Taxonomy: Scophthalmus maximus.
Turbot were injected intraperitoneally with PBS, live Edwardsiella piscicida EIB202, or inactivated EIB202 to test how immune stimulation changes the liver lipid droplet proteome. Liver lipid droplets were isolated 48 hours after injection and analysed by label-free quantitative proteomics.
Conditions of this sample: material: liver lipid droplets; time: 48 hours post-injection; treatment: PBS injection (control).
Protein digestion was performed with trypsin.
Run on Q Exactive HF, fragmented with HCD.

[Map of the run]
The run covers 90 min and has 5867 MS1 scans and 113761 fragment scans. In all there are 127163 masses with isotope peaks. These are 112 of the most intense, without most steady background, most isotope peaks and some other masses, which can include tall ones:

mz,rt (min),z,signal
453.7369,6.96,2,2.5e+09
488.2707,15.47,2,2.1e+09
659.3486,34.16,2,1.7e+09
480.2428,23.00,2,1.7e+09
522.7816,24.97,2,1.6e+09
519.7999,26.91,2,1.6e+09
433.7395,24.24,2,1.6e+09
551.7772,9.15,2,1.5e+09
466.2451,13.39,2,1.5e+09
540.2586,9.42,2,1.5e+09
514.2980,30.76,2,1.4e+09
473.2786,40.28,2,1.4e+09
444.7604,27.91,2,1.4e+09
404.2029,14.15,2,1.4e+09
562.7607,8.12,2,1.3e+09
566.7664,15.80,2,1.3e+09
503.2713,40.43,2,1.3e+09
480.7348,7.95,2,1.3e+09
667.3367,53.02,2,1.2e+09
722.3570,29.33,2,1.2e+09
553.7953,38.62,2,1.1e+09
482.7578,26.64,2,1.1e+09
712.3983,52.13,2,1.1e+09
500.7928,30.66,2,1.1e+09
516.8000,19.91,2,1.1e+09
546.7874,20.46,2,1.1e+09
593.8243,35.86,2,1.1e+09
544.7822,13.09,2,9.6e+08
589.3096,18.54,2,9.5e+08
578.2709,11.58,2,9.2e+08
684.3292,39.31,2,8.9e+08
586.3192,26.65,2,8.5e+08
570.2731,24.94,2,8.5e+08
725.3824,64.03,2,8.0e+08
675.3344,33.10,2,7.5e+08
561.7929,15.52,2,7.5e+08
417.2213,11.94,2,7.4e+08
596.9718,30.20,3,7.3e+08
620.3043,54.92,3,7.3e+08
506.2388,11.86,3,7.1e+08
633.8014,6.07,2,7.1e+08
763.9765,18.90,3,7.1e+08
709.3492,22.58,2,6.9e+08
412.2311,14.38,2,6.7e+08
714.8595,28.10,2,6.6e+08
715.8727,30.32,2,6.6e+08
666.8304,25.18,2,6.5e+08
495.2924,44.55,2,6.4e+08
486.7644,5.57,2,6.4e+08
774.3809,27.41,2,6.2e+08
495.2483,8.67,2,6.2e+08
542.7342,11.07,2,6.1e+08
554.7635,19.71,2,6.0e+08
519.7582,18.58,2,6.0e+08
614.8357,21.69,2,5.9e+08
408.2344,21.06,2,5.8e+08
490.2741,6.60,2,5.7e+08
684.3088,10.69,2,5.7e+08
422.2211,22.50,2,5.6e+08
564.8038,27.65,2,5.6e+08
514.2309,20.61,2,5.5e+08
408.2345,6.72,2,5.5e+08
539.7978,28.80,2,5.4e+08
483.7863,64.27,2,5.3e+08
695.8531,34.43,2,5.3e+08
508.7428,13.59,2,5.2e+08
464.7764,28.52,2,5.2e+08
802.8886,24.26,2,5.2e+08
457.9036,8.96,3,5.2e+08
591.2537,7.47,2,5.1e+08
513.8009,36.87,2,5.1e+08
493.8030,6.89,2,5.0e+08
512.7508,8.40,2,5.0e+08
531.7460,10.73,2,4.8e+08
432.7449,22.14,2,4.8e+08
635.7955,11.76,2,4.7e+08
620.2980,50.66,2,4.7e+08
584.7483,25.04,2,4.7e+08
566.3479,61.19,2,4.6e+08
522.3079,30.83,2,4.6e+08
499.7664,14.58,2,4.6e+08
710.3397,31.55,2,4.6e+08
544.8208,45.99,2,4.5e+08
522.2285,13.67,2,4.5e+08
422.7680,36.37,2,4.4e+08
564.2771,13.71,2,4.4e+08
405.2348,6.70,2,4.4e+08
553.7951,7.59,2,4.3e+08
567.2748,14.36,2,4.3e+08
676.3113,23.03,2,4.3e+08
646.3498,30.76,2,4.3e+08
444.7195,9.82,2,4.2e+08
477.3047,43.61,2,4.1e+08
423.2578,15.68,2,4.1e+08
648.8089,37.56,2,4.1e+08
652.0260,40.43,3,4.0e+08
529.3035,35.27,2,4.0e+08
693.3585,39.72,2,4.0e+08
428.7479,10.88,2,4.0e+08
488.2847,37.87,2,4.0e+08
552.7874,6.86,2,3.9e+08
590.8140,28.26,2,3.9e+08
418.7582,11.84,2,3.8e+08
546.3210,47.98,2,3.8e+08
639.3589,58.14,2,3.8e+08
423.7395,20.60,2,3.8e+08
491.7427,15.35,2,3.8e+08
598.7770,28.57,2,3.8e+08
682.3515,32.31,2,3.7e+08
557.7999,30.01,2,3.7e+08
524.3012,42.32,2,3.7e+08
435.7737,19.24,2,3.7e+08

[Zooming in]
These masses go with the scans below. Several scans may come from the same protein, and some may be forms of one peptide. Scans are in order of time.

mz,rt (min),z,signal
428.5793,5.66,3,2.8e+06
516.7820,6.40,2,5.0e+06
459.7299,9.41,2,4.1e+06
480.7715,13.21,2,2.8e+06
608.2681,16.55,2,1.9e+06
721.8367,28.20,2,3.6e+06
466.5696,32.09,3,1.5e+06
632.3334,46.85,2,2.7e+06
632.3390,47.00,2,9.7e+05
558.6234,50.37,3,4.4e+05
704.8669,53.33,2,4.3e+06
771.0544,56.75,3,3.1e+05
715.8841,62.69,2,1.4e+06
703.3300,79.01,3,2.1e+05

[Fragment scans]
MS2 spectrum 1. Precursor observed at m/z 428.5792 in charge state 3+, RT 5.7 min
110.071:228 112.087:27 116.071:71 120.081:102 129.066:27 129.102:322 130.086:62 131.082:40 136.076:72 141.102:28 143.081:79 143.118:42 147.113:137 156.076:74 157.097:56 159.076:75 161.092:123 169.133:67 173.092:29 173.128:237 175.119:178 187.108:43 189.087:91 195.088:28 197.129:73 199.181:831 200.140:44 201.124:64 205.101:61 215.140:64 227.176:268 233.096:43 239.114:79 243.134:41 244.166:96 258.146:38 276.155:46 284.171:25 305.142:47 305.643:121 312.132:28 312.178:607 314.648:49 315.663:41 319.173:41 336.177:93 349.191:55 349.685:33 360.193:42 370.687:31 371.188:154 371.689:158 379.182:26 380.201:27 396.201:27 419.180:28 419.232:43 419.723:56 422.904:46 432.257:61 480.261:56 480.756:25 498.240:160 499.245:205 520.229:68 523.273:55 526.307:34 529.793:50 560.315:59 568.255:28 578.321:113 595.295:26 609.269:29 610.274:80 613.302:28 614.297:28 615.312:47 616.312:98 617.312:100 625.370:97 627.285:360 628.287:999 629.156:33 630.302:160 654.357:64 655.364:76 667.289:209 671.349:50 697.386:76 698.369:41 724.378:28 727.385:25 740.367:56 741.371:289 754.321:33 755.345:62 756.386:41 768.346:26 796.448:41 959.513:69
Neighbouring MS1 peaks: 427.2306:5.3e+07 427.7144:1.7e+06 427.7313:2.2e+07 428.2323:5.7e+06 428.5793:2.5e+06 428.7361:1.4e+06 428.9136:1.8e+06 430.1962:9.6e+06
Call: KPVYVHQISGR
P(correct): 90%
Not ruled out: n/a
Ions assigned: {"immonium H": 110.071, "immonium R-NH3": 112.087, "immonium Y": 136.076, "y1": 175.119, "y3": 319.173, "y6(2+)": 349.191, "parent-NH3(3+)": 422.904, "y4": 432.257, "y8(2+)": 480.261, "y9(2+)": 529.793, "y5": 560.315, "y10(2+)": 578.321, "y6": 697.386, "y7": 796.448, "y8": 959.513}

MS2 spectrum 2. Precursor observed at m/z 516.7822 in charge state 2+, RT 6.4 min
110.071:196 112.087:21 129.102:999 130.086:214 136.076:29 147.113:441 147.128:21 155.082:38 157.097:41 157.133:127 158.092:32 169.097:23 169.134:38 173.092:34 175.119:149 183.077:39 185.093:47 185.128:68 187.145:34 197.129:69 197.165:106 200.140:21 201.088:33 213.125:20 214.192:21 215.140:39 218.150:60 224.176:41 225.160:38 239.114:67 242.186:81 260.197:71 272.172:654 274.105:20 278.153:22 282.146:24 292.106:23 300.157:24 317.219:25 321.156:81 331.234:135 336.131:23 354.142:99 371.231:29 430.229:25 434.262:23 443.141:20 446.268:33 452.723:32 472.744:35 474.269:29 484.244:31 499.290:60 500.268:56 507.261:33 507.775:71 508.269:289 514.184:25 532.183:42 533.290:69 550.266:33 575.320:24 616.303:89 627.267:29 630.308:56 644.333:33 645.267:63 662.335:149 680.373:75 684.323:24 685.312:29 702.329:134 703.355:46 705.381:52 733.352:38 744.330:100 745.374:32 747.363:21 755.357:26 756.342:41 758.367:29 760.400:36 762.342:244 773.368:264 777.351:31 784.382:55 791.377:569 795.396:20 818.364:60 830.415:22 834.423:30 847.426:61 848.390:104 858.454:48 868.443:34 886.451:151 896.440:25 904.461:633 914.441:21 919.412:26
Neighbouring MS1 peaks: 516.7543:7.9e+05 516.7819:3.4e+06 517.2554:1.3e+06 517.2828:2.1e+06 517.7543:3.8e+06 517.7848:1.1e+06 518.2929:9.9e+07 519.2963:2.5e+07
Call: KLEESDALK
P(correct): 99%
Not ruled out: n/a
Ions assigned: {"y1-H2O": 129.102, "y1-NH3": 130.086, "y1": 147.113, "int(AL-CO)": 157.133, "int(AL)": 185.128, "a2": 214.192, "b2-H2O": 224.176, "b2-NH3": 225.160, "b2": 242.186, "y2": 260.197, "int(SDA)": 274.105, "int(DAL)": 300.157, "y3": 331.234, "b3": 371.231, "b4": 500.268, "parent-H2O(2+)": 507.775, "parent-NH3(2+)": 508.269, "y5": 533.290, "y6": 662.335, "b6-H2O": 684.323, "b6": 702.329, "a7": 745.374, "b7-H2O": 755.357, "b7-NH3": 756.342, "b7": 773.368, "y7": 791.377, "a8": 858.454, "b8-H2O": 868.443, "b8": 886.451, "y8": 904.461}

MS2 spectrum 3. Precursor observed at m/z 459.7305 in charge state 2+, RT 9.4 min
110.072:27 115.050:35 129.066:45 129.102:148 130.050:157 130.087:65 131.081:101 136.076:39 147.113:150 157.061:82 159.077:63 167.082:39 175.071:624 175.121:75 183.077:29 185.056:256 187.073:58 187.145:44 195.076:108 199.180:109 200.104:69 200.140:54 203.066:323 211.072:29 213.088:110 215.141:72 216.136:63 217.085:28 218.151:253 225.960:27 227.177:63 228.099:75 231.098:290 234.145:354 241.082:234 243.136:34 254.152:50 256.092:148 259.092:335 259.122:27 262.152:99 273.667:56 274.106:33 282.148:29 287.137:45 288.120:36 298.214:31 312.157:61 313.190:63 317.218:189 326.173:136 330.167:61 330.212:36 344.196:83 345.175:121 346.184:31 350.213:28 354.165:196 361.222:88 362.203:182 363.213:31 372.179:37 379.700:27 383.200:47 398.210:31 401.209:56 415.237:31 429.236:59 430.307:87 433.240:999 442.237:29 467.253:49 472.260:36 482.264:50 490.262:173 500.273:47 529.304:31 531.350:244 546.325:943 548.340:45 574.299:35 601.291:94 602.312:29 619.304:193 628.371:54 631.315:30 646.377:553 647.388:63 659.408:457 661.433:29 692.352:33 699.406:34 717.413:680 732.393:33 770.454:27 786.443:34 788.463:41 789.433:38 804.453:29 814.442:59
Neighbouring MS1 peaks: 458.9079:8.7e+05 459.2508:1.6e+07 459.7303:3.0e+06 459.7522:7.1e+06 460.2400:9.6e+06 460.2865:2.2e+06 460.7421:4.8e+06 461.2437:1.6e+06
Call: EGLEEVSR
P(correct): 90%
Not ruled out: n/a
Ions assigned: {"a2": 159.077, "y1": 175.121, "b2": 187.073, "y2": 262.152, "b3-H2O": 282.148, "y3-NH3": 344.196, "y3": 361.222, "y4-H2O": 472.260, "y4": 490.262, "y5-H2O": 601.291, "y5": 619.304, "y6": 732.393}
Likely interfering peptide: DSADTIVAK [z=2] - y1 147.113, b2 203.066, y2 218.151, b3 274.106, y3 317.218, y4 430.307, y5 531.350, y6 646.377, y7 717.413, y8 804.453

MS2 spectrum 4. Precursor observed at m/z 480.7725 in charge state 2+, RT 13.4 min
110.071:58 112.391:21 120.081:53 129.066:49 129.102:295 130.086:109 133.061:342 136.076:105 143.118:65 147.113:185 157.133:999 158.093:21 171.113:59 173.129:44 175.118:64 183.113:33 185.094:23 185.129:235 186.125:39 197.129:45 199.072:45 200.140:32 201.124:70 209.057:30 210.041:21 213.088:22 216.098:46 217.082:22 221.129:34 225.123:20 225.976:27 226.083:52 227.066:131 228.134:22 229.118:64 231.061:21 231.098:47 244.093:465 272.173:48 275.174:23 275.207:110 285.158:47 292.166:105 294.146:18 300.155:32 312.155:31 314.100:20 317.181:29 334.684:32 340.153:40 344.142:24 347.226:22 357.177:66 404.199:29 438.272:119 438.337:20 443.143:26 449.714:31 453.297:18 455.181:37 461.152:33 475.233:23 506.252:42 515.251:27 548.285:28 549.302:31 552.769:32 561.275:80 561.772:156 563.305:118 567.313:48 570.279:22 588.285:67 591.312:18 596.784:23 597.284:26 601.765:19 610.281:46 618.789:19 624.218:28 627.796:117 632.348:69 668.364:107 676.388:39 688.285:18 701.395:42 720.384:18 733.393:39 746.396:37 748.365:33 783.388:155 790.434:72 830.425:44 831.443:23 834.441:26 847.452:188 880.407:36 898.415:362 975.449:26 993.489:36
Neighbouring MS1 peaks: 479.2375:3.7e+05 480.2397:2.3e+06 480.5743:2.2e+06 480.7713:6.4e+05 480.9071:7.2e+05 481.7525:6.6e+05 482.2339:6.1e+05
Call: LGNISETVK
P(correct): 90%
Not ruled out: n/a
Ions assigned: {"y1-H2O": 129.102, "y1-NH3": 130.086, "a2": 143.118, "y1": 147.113, "b2": 171.113, "b3": 285.158, "y3": 347.226, "y5": 563.305, "b6-NH3": 597.284, "y6": 676.388, "y7": 790.434, "y8-NH3": 830.425, "y8": 847.452}

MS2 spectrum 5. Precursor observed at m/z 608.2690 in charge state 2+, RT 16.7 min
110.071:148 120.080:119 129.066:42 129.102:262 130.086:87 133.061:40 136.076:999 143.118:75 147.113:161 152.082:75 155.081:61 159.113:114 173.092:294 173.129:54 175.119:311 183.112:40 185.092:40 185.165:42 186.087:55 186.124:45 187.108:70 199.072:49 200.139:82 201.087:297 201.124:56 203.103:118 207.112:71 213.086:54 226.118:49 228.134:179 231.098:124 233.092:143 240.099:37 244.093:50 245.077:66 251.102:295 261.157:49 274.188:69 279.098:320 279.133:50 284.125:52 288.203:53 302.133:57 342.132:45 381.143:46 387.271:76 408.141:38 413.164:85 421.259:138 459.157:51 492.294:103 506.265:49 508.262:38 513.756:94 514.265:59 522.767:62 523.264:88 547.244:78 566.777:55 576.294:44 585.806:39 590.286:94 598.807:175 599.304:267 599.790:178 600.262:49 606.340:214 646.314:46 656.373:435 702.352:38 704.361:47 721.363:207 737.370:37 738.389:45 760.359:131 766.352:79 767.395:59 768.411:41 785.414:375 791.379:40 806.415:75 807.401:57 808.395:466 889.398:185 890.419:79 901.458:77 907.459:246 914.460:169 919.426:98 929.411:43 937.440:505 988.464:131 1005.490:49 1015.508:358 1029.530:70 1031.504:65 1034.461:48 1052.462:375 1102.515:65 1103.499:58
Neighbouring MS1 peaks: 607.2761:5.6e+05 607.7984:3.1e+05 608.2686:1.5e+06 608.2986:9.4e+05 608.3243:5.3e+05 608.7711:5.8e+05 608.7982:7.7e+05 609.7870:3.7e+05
Call: YDESDNAFVR
P(correct): 99%
Not ruled out: n/a
Ions assigned: {"immonium F": 120.080, "immonium Y": 136.076, "y1": 175.119, "a2": 251.102, "y2": 274.188, "b2": 279.098, "b3": 408.141, "y3": 421.259, "y4": 492.294, "y5": 606.340, "y6": 721.363, "y7": 808.395, "y8-H2O": 919.426, "y8": 937.440, "y9-H2O": 1034.461, "y9": 1052.462}

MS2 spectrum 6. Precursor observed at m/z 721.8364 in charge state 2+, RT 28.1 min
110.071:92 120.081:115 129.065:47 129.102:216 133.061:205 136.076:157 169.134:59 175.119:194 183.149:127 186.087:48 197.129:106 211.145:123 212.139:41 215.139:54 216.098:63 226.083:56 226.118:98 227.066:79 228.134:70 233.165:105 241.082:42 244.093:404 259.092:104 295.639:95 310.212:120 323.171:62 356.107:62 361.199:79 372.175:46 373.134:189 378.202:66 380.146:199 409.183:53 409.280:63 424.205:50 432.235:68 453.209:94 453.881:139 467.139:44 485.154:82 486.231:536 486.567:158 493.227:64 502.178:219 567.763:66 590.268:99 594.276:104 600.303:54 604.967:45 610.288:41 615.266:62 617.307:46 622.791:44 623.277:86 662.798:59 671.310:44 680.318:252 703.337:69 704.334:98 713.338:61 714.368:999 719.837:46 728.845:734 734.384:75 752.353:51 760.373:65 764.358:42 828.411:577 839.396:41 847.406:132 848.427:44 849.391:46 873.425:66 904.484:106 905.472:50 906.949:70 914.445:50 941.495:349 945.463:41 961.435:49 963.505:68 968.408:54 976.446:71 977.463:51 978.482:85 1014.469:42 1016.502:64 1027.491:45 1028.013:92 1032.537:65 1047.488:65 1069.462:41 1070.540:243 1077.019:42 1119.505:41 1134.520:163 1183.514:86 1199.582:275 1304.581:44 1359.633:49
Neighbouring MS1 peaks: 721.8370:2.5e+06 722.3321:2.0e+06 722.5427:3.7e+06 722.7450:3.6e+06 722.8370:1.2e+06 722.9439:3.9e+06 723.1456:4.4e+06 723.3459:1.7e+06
Call: DQEELNPNAAWR
P(correct): 99%
Not ruled out: n/a
Ions assigned: {"y1": 175.119, "a2": 216.098, "b2-H2O": 226.083, "b2-NH3": 227.066, "b2": 244.093, "b3-NH3": 356.107, "y2": 361.199, "int(EEL)": 372.175, "b3": 373.134, "y3": 432.235, "b4-NH3": 485.154, "b4": 502.178, "b5": 615.266, "y6": 714.368, "y7": 828.411, "y8": 941.495, "y9": 1070.540, "y10": 1199.582}

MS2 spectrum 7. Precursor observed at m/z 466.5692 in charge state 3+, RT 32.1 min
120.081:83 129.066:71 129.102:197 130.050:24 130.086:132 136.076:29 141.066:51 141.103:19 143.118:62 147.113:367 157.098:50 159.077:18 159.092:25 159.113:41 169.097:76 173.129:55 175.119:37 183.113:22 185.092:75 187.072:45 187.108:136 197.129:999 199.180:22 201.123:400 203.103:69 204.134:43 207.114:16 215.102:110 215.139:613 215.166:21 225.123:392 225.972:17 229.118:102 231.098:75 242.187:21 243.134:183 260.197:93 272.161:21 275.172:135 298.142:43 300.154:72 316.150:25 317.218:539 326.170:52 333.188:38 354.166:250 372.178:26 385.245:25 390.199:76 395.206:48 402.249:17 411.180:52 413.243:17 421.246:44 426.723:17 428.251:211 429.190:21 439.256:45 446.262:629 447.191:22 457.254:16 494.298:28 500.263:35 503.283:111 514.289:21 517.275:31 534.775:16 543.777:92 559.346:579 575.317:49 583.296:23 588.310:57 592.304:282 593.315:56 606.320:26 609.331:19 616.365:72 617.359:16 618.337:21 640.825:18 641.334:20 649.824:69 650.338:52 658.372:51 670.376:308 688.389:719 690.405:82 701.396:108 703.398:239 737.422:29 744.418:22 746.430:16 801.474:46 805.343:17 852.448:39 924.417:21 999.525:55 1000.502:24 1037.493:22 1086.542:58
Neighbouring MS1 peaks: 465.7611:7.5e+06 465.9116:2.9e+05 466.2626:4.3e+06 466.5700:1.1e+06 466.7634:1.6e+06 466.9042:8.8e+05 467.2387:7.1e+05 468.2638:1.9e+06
Call: VDPSFDKDSFLK
P(correct): 99%
Not ruled out: n/a
Ions assigned: {"immonium F": 120.081, "y1-H2O": 129.102, "y1-NH3": 130.086, "y1": 147.113, "a2": 187.108, "y3(2+)": 204.134, "b2": 215.102, "y2-H2O": 242.187, "y2": 260.197, "y10(3+)": 395.206, "y7(2+)": 426.723, "y4": 494.298, "y8(2+)": 500.263, "y9-H2O(2+)": 534.775, "y9(2+)": 543.777, "y10-H2O(2+)": 583.296, "y10(2+)": 592.304, "y5": 609.331, "y11(2+)": 649.824, "y6": 737.422, "y7": 852.448, "y8": 999.525, "y9": 1086.542}

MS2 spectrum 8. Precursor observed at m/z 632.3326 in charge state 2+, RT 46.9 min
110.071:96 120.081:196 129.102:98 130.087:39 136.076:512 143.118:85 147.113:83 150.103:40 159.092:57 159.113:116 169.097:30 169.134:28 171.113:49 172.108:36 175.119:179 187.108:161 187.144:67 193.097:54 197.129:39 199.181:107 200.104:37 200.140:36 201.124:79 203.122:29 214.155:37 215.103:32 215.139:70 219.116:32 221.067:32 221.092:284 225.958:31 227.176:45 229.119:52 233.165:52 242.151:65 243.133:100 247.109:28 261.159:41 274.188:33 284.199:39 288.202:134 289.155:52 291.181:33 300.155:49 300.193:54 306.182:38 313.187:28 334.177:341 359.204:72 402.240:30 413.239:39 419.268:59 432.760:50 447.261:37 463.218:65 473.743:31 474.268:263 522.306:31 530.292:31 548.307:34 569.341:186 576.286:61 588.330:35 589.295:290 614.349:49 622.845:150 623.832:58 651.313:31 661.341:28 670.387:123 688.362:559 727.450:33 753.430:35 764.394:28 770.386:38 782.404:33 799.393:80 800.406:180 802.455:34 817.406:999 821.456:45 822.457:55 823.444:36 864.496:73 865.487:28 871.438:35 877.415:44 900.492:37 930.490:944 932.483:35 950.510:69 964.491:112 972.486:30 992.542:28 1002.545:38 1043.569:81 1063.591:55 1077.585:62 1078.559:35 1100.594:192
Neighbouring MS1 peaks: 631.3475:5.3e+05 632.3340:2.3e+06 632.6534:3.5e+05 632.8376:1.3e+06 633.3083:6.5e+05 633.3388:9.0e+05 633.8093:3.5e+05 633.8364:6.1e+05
Call: YGILEVDGELR
P(correct): 99%
Not ruled out: n/a
Ions assigned: {"immonium Y": 136.076, "int(GI-CO)": 143.118, "int(GI)": 171.113, "y1": 175.119, "int(VD-CO)": 187.108, "a2": 193.097, "int(IL-CO)": 199.181, "int(EV-CO)": 201.124, "int(VD)": 215.103, "int(LE-CO)": 215.139, "b2": 221.092, "int(IL)": 227.176, "int(EV)": 229.119, "int(LE)": 243.133, "int(GIL)": 284.199, "y2": 288.202, "int(GEL)": 300.155, "a3": 306.182, "b3": 334.177, "int(GILE)": 413.239, "a4": 419.268, "b4": 447.261, "y4": 474.268, "y5": 589.295, "y6": 688.362, "y7-H2O": 799.393, "y7": 817.406, "y8": 930.490, "y9": 1043.569, "y10": 1100.594}

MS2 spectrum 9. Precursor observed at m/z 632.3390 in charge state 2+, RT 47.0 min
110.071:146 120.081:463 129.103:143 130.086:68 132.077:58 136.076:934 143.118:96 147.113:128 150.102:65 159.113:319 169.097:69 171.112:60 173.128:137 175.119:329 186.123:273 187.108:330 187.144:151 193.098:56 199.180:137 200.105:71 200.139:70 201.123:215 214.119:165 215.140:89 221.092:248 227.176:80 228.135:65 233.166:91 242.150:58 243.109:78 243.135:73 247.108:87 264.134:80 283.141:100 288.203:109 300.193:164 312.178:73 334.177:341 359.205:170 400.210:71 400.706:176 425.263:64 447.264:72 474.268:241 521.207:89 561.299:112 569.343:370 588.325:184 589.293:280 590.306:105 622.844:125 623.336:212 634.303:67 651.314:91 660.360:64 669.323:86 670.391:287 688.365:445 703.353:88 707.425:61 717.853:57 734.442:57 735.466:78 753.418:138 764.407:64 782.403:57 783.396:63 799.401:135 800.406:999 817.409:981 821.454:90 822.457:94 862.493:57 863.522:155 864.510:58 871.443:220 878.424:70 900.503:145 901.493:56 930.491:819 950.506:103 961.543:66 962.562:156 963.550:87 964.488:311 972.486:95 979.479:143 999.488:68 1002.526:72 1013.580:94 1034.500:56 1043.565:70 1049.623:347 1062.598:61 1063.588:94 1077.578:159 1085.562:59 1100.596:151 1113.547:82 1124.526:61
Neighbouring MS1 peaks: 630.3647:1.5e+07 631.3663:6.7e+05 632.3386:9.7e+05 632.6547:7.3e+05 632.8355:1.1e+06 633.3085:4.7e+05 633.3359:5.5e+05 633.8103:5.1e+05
Same precursor as scan 8 and at about the same time. The peaks in common include scan 8's y2, y4, y5, y6, y7, y8, y9 and y10.
Call: YGILEVDGELR
P(correct): 90%
Not ruled out: n/a
Ions assigned: {"immonium Y": 136.076, "y1": 175.119, "a2": 193.098, "b2": 221.092, "y2": 288.203, "b3": 334.177, "b4": 447.264, "y4": 474.268, "y5": 589.293, "parent-H2O(2+)": 623.336, "y6": 688.365, "y7-H2O": 799.401, "y7": 817.409, "y8": 930.491, "y9": 1043.565, "y10": 1100.596}

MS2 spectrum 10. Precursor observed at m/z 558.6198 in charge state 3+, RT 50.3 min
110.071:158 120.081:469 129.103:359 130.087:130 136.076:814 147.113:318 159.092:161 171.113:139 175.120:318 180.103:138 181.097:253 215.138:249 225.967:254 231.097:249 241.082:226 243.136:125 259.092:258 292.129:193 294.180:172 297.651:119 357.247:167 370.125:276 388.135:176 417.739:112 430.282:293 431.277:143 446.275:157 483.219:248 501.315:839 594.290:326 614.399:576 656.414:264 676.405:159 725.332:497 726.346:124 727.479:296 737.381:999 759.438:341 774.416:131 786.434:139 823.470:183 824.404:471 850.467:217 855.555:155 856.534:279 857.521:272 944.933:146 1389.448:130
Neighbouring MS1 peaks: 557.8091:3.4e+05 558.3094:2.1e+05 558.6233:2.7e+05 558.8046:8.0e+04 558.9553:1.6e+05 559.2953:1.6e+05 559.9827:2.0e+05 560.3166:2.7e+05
Call: IEDHVMVIGGDTLFK
P(correct): 90%
Not ruled out: n/a
Ions assigned: {"immonium H": 110.071, "immonium F": 120.081, "y1-H2O": 129.103, "y1-NH3": 130.087, "y1": 147.113, "a2": 215.138, "b2": 243.136, "y2": 294.180, "b5(2+)": 297.651, "b5": 594.290, "b6": 725.332, "y7": 737.381, "b7": 824.404, "y8": 850.467}

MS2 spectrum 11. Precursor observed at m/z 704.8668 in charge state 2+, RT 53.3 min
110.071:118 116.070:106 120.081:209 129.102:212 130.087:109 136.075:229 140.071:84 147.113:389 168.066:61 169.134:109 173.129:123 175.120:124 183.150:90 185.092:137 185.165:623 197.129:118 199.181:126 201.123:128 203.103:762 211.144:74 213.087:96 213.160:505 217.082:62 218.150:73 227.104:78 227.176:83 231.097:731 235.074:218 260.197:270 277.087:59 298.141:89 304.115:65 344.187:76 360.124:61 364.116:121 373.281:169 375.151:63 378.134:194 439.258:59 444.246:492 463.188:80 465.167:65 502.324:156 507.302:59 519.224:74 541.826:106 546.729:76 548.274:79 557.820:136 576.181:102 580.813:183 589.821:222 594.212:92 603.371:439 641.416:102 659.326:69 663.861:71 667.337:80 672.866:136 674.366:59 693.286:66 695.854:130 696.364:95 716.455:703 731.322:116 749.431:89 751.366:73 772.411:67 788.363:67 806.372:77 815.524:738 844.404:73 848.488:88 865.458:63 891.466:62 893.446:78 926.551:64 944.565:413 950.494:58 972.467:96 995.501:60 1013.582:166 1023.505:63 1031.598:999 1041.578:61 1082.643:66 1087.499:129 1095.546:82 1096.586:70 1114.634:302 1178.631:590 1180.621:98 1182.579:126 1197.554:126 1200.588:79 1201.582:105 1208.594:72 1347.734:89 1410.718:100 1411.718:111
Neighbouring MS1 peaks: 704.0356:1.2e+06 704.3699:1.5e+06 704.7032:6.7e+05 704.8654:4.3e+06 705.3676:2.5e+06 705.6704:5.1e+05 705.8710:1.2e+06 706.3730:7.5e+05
Call: TEM(ox)SEVLTEILK
P(correct): 99%
Not ruled out: n/a
Ions assigned: {"y1-H2O": 129.102, "y1-NH3": 130.087, "y1": 147.113, "int(IL-CO)": 199.181, "a2": 203.103, "b2-H2O": 213.087, "int(SE)": 217.082, "int(IL)": 227.176, "b2": 231.097, "int(M(ox)S)": 235.074, "y2": 260.197, "int(EM(ox))": 277.087, "b3-H2O": 360.124, "int(EM(ox)S)": 364.116, "y3": 373.281, "b3": 378.134, "int(M(ox)SEV)": 463.188, "b4": 465.167, "y4": 502.324, "y9-H2O(2+)": 507.302, "y10-CH4SO(2+)": 557.820, "y10-H2O(2+)": 580.813, "y10(2+)": 589.821, "b5": 594.212, "y5": 603.371, "parent-CH4SO(2+)": 672.866, "parent-H2O(2+)": 695.854, "y6": 716.455, "y7": 815.524, "y8-H2O": 926.551, "y8": 944.565, "y9-H2O": 1013.582, "y9": 1031.598, "y10-CH4SO": 1114.634, "y10": 1178.631}
Likely interfering peptide: IVLSTDAPILDQINAM(ox)HSR [z=3] - y1 175.120, b2 213.160, y6 731.322, y7 844.404, y8 972.467, y9 1087.499, y12 1410.718

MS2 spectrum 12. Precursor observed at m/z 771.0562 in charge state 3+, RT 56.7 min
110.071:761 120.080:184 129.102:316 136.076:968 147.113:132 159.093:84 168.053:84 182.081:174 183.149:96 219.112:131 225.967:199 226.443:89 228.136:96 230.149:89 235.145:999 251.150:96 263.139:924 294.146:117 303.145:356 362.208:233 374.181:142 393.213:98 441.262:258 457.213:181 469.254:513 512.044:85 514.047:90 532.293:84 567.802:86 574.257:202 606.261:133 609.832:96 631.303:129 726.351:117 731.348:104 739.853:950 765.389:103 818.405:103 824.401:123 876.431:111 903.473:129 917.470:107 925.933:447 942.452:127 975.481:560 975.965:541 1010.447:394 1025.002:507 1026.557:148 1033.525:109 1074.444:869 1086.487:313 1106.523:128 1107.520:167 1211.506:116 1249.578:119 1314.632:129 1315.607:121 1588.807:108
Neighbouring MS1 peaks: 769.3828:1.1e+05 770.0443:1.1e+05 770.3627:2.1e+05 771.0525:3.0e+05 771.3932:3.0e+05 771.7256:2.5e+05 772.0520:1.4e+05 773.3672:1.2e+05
Call: VYVVTNALHHAAFQEWAAHF
P(correct): 90%
Not ruled out: n/a
Ions assigned: {"immonium H": 110.071, "immonium F": 120.080, "immonium Y": 136.076, "immonium W": 159.093, "int(AF)": 219.112, "a2": 235.145, "int(LH)": 251.150, "b2": 263.139, "y2": 303.145, "b3": 362.208, "y3": 374.181, "b10(2+)": 567.802, "y5": 631.303, "parent-NH3(3+)": 765.389, "y14(2+)": 818.405, "y16(2+)": 925.933, "y17(2+)": 975.481, "y18(2+)": 1025.002, "y9": 1106.523, "y9 iso1": 1107.520}

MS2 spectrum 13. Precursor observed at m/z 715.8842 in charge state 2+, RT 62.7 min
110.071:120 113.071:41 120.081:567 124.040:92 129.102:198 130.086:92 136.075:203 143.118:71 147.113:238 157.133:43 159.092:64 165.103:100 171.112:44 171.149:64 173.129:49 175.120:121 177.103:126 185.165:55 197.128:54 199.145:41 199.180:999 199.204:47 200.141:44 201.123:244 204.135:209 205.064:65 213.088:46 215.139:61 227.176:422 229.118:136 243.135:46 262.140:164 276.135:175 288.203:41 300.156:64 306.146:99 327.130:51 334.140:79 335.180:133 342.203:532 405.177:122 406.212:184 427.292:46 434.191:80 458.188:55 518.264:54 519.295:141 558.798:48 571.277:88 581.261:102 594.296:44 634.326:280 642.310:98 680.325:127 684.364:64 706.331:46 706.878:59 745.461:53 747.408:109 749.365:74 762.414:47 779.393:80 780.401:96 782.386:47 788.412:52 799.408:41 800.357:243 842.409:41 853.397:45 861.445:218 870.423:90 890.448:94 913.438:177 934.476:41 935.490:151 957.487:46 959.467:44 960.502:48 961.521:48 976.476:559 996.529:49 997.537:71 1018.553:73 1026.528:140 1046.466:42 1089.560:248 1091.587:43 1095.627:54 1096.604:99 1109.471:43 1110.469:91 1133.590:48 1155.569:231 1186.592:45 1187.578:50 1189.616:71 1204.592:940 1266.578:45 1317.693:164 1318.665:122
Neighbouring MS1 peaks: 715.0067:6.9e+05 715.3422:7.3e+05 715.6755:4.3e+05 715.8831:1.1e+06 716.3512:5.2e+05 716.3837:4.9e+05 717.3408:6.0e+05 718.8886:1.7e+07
Call: ILDIDNIDLAMGK
P(correct): 99%
Not ruled out: n/a
Ions assigned: {"y1-H2O": 129.102, "y1-NH3": 130.086, "y1": 147.113, "a2": 199.180, "int(LD-CO)": 201.123, "y2": 204.135, "b2": 227.176, "int(LD)": 229.118, "int(DLA)": 300.156, "y3": 335.180, "b3": 342.203, "y4": 406.212, "int(DIDN)": 458.188, "y5": 519.295, "y6": 634.326, "b6": 684.364, "parent-H2O(2+)": 706.878, "y7": 747.408, "y8": 861.445, "y9": 976.476, "y10": 1089.560, "y11-H2O": 1186.592, "y11-NH3": 1187.578, "y11": 1204.592}
Likely interfering peptide: FQELIFEDFSR [z=2] - y1 175.120, b2 276.135, b3 405.177, b4 518.264, y6 800.357, y7 913.438, y8 1026.528, y9 1155.569

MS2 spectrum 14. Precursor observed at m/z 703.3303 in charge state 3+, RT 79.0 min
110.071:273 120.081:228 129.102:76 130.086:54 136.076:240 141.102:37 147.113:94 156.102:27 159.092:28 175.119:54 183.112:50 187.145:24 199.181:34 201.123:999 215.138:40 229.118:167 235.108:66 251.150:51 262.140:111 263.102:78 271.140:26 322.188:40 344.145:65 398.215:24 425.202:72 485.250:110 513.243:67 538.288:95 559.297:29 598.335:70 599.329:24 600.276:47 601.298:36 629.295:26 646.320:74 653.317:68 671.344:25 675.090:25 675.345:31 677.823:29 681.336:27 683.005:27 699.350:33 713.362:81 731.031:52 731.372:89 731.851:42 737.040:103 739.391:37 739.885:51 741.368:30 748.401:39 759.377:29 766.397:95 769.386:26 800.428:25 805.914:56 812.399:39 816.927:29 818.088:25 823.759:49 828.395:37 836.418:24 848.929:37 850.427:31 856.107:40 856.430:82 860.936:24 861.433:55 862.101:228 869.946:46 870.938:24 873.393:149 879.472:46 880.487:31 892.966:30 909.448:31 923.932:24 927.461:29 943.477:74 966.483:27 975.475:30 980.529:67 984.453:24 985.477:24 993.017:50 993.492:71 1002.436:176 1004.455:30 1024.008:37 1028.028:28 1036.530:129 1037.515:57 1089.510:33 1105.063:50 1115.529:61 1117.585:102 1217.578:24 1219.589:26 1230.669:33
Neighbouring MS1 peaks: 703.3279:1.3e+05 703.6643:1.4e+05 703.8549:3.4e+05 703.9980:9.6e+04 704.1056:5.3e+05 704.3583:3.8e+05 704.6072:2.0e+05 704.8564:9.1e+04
Call: FDVGNLPSYIEC(cam)DLYFR
P(correct): 99%
Not ruled out: n/a
Ions assigned: {"immonium F": 120.081, "immonium Y": 136.076, "y1": 175.119, "a2": 235.108, "b2": 263.102, "int(VGN)": 271.140, "y2": 322.188, "y3": 485.250, "y4": 598.335, "b6-NH3": 629.295, "b6": 646.320, "y5": 713.362, "b8-H2O": 812.399, "y6": 873.393, "y7": 1002.436, "y8": 1115.529, "b11-H2O": 1217.578}
Likely interfering peptide: DLDFLHSVFQDQHLHTLLDLYDK [z=4] - y1 147.113, b2 229.118, y2 262.140, b3 344.145, y3 425.202, y4 538.288, y5 653.317, y6 766.397, b8 927.461, y8 980.529, y9 1117.585, y10 1230.669

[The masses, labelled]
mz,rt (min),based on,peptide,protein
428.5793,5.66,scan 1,KPVYVHQISGR,Putative mannose-1-phosphate guanyltransferase-like (A0A2U9C804)
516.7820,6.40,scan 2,KLEESDALK,timm44
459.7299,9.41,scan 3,EGLEEVSR,timm44
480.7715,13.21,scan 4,LGNISETVK,timm44
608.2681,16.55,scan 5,YDESDNAFVR,timm44
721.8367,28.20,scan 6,DQEELNPNAAWR,timm44
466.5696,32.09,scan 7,VDPSFDKDSFLK,timm44
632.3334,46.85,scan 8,YGILEVDGELR,Putative mannose-1-phosphate guanyltransferase-like (A0A2U9C804)
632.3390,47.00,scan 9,YGILEVDGELR,Putative mannose-1-phosphate guanyltransferase-like (A0A2U9C804)
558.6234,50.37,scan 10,IEDHVMVIGGDTLFK,Putative mannose-1-phosphate guanyltransferase-like (A0A2U9C804)
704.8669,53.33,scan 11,TEM(ox)SEVLTEILK,timm44
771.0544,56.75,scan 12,VYVVTNALHHAAFQEWAAHF,Putative mannose-1-phosphate guanyltransferase-like (A0A2U9C804)
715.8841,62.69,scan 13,ILDIDNIDLAMGK,timm44
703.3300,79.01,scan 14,FDVGNLPSYIEC(cam)DLYFR,Putative mannose-1-phosphate guanyltransferase-like (A0A2U9C804)

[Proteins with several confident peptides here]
- Scans 1, 8, 9, 10, 12 and 14: 5 peptides of Putative mannose-1-phosphate guanyltransferase-like (F2P81_020758, A0A2U9C804). These scans cover residues 61-80, 112-126, 164-174 and 236-263 of its 274 residues.
- Scans 2, 3, 4, 5, 6, 7, 11 and 13: 8 peptides of Mitochondrial import inner membrane translocase subunit TIM44 (timm44, A0A2U9C5J8). These scans cover residues 115-123, 147-163, 289-298, 318-341, 393-405 and 452-463 of its 476 residues.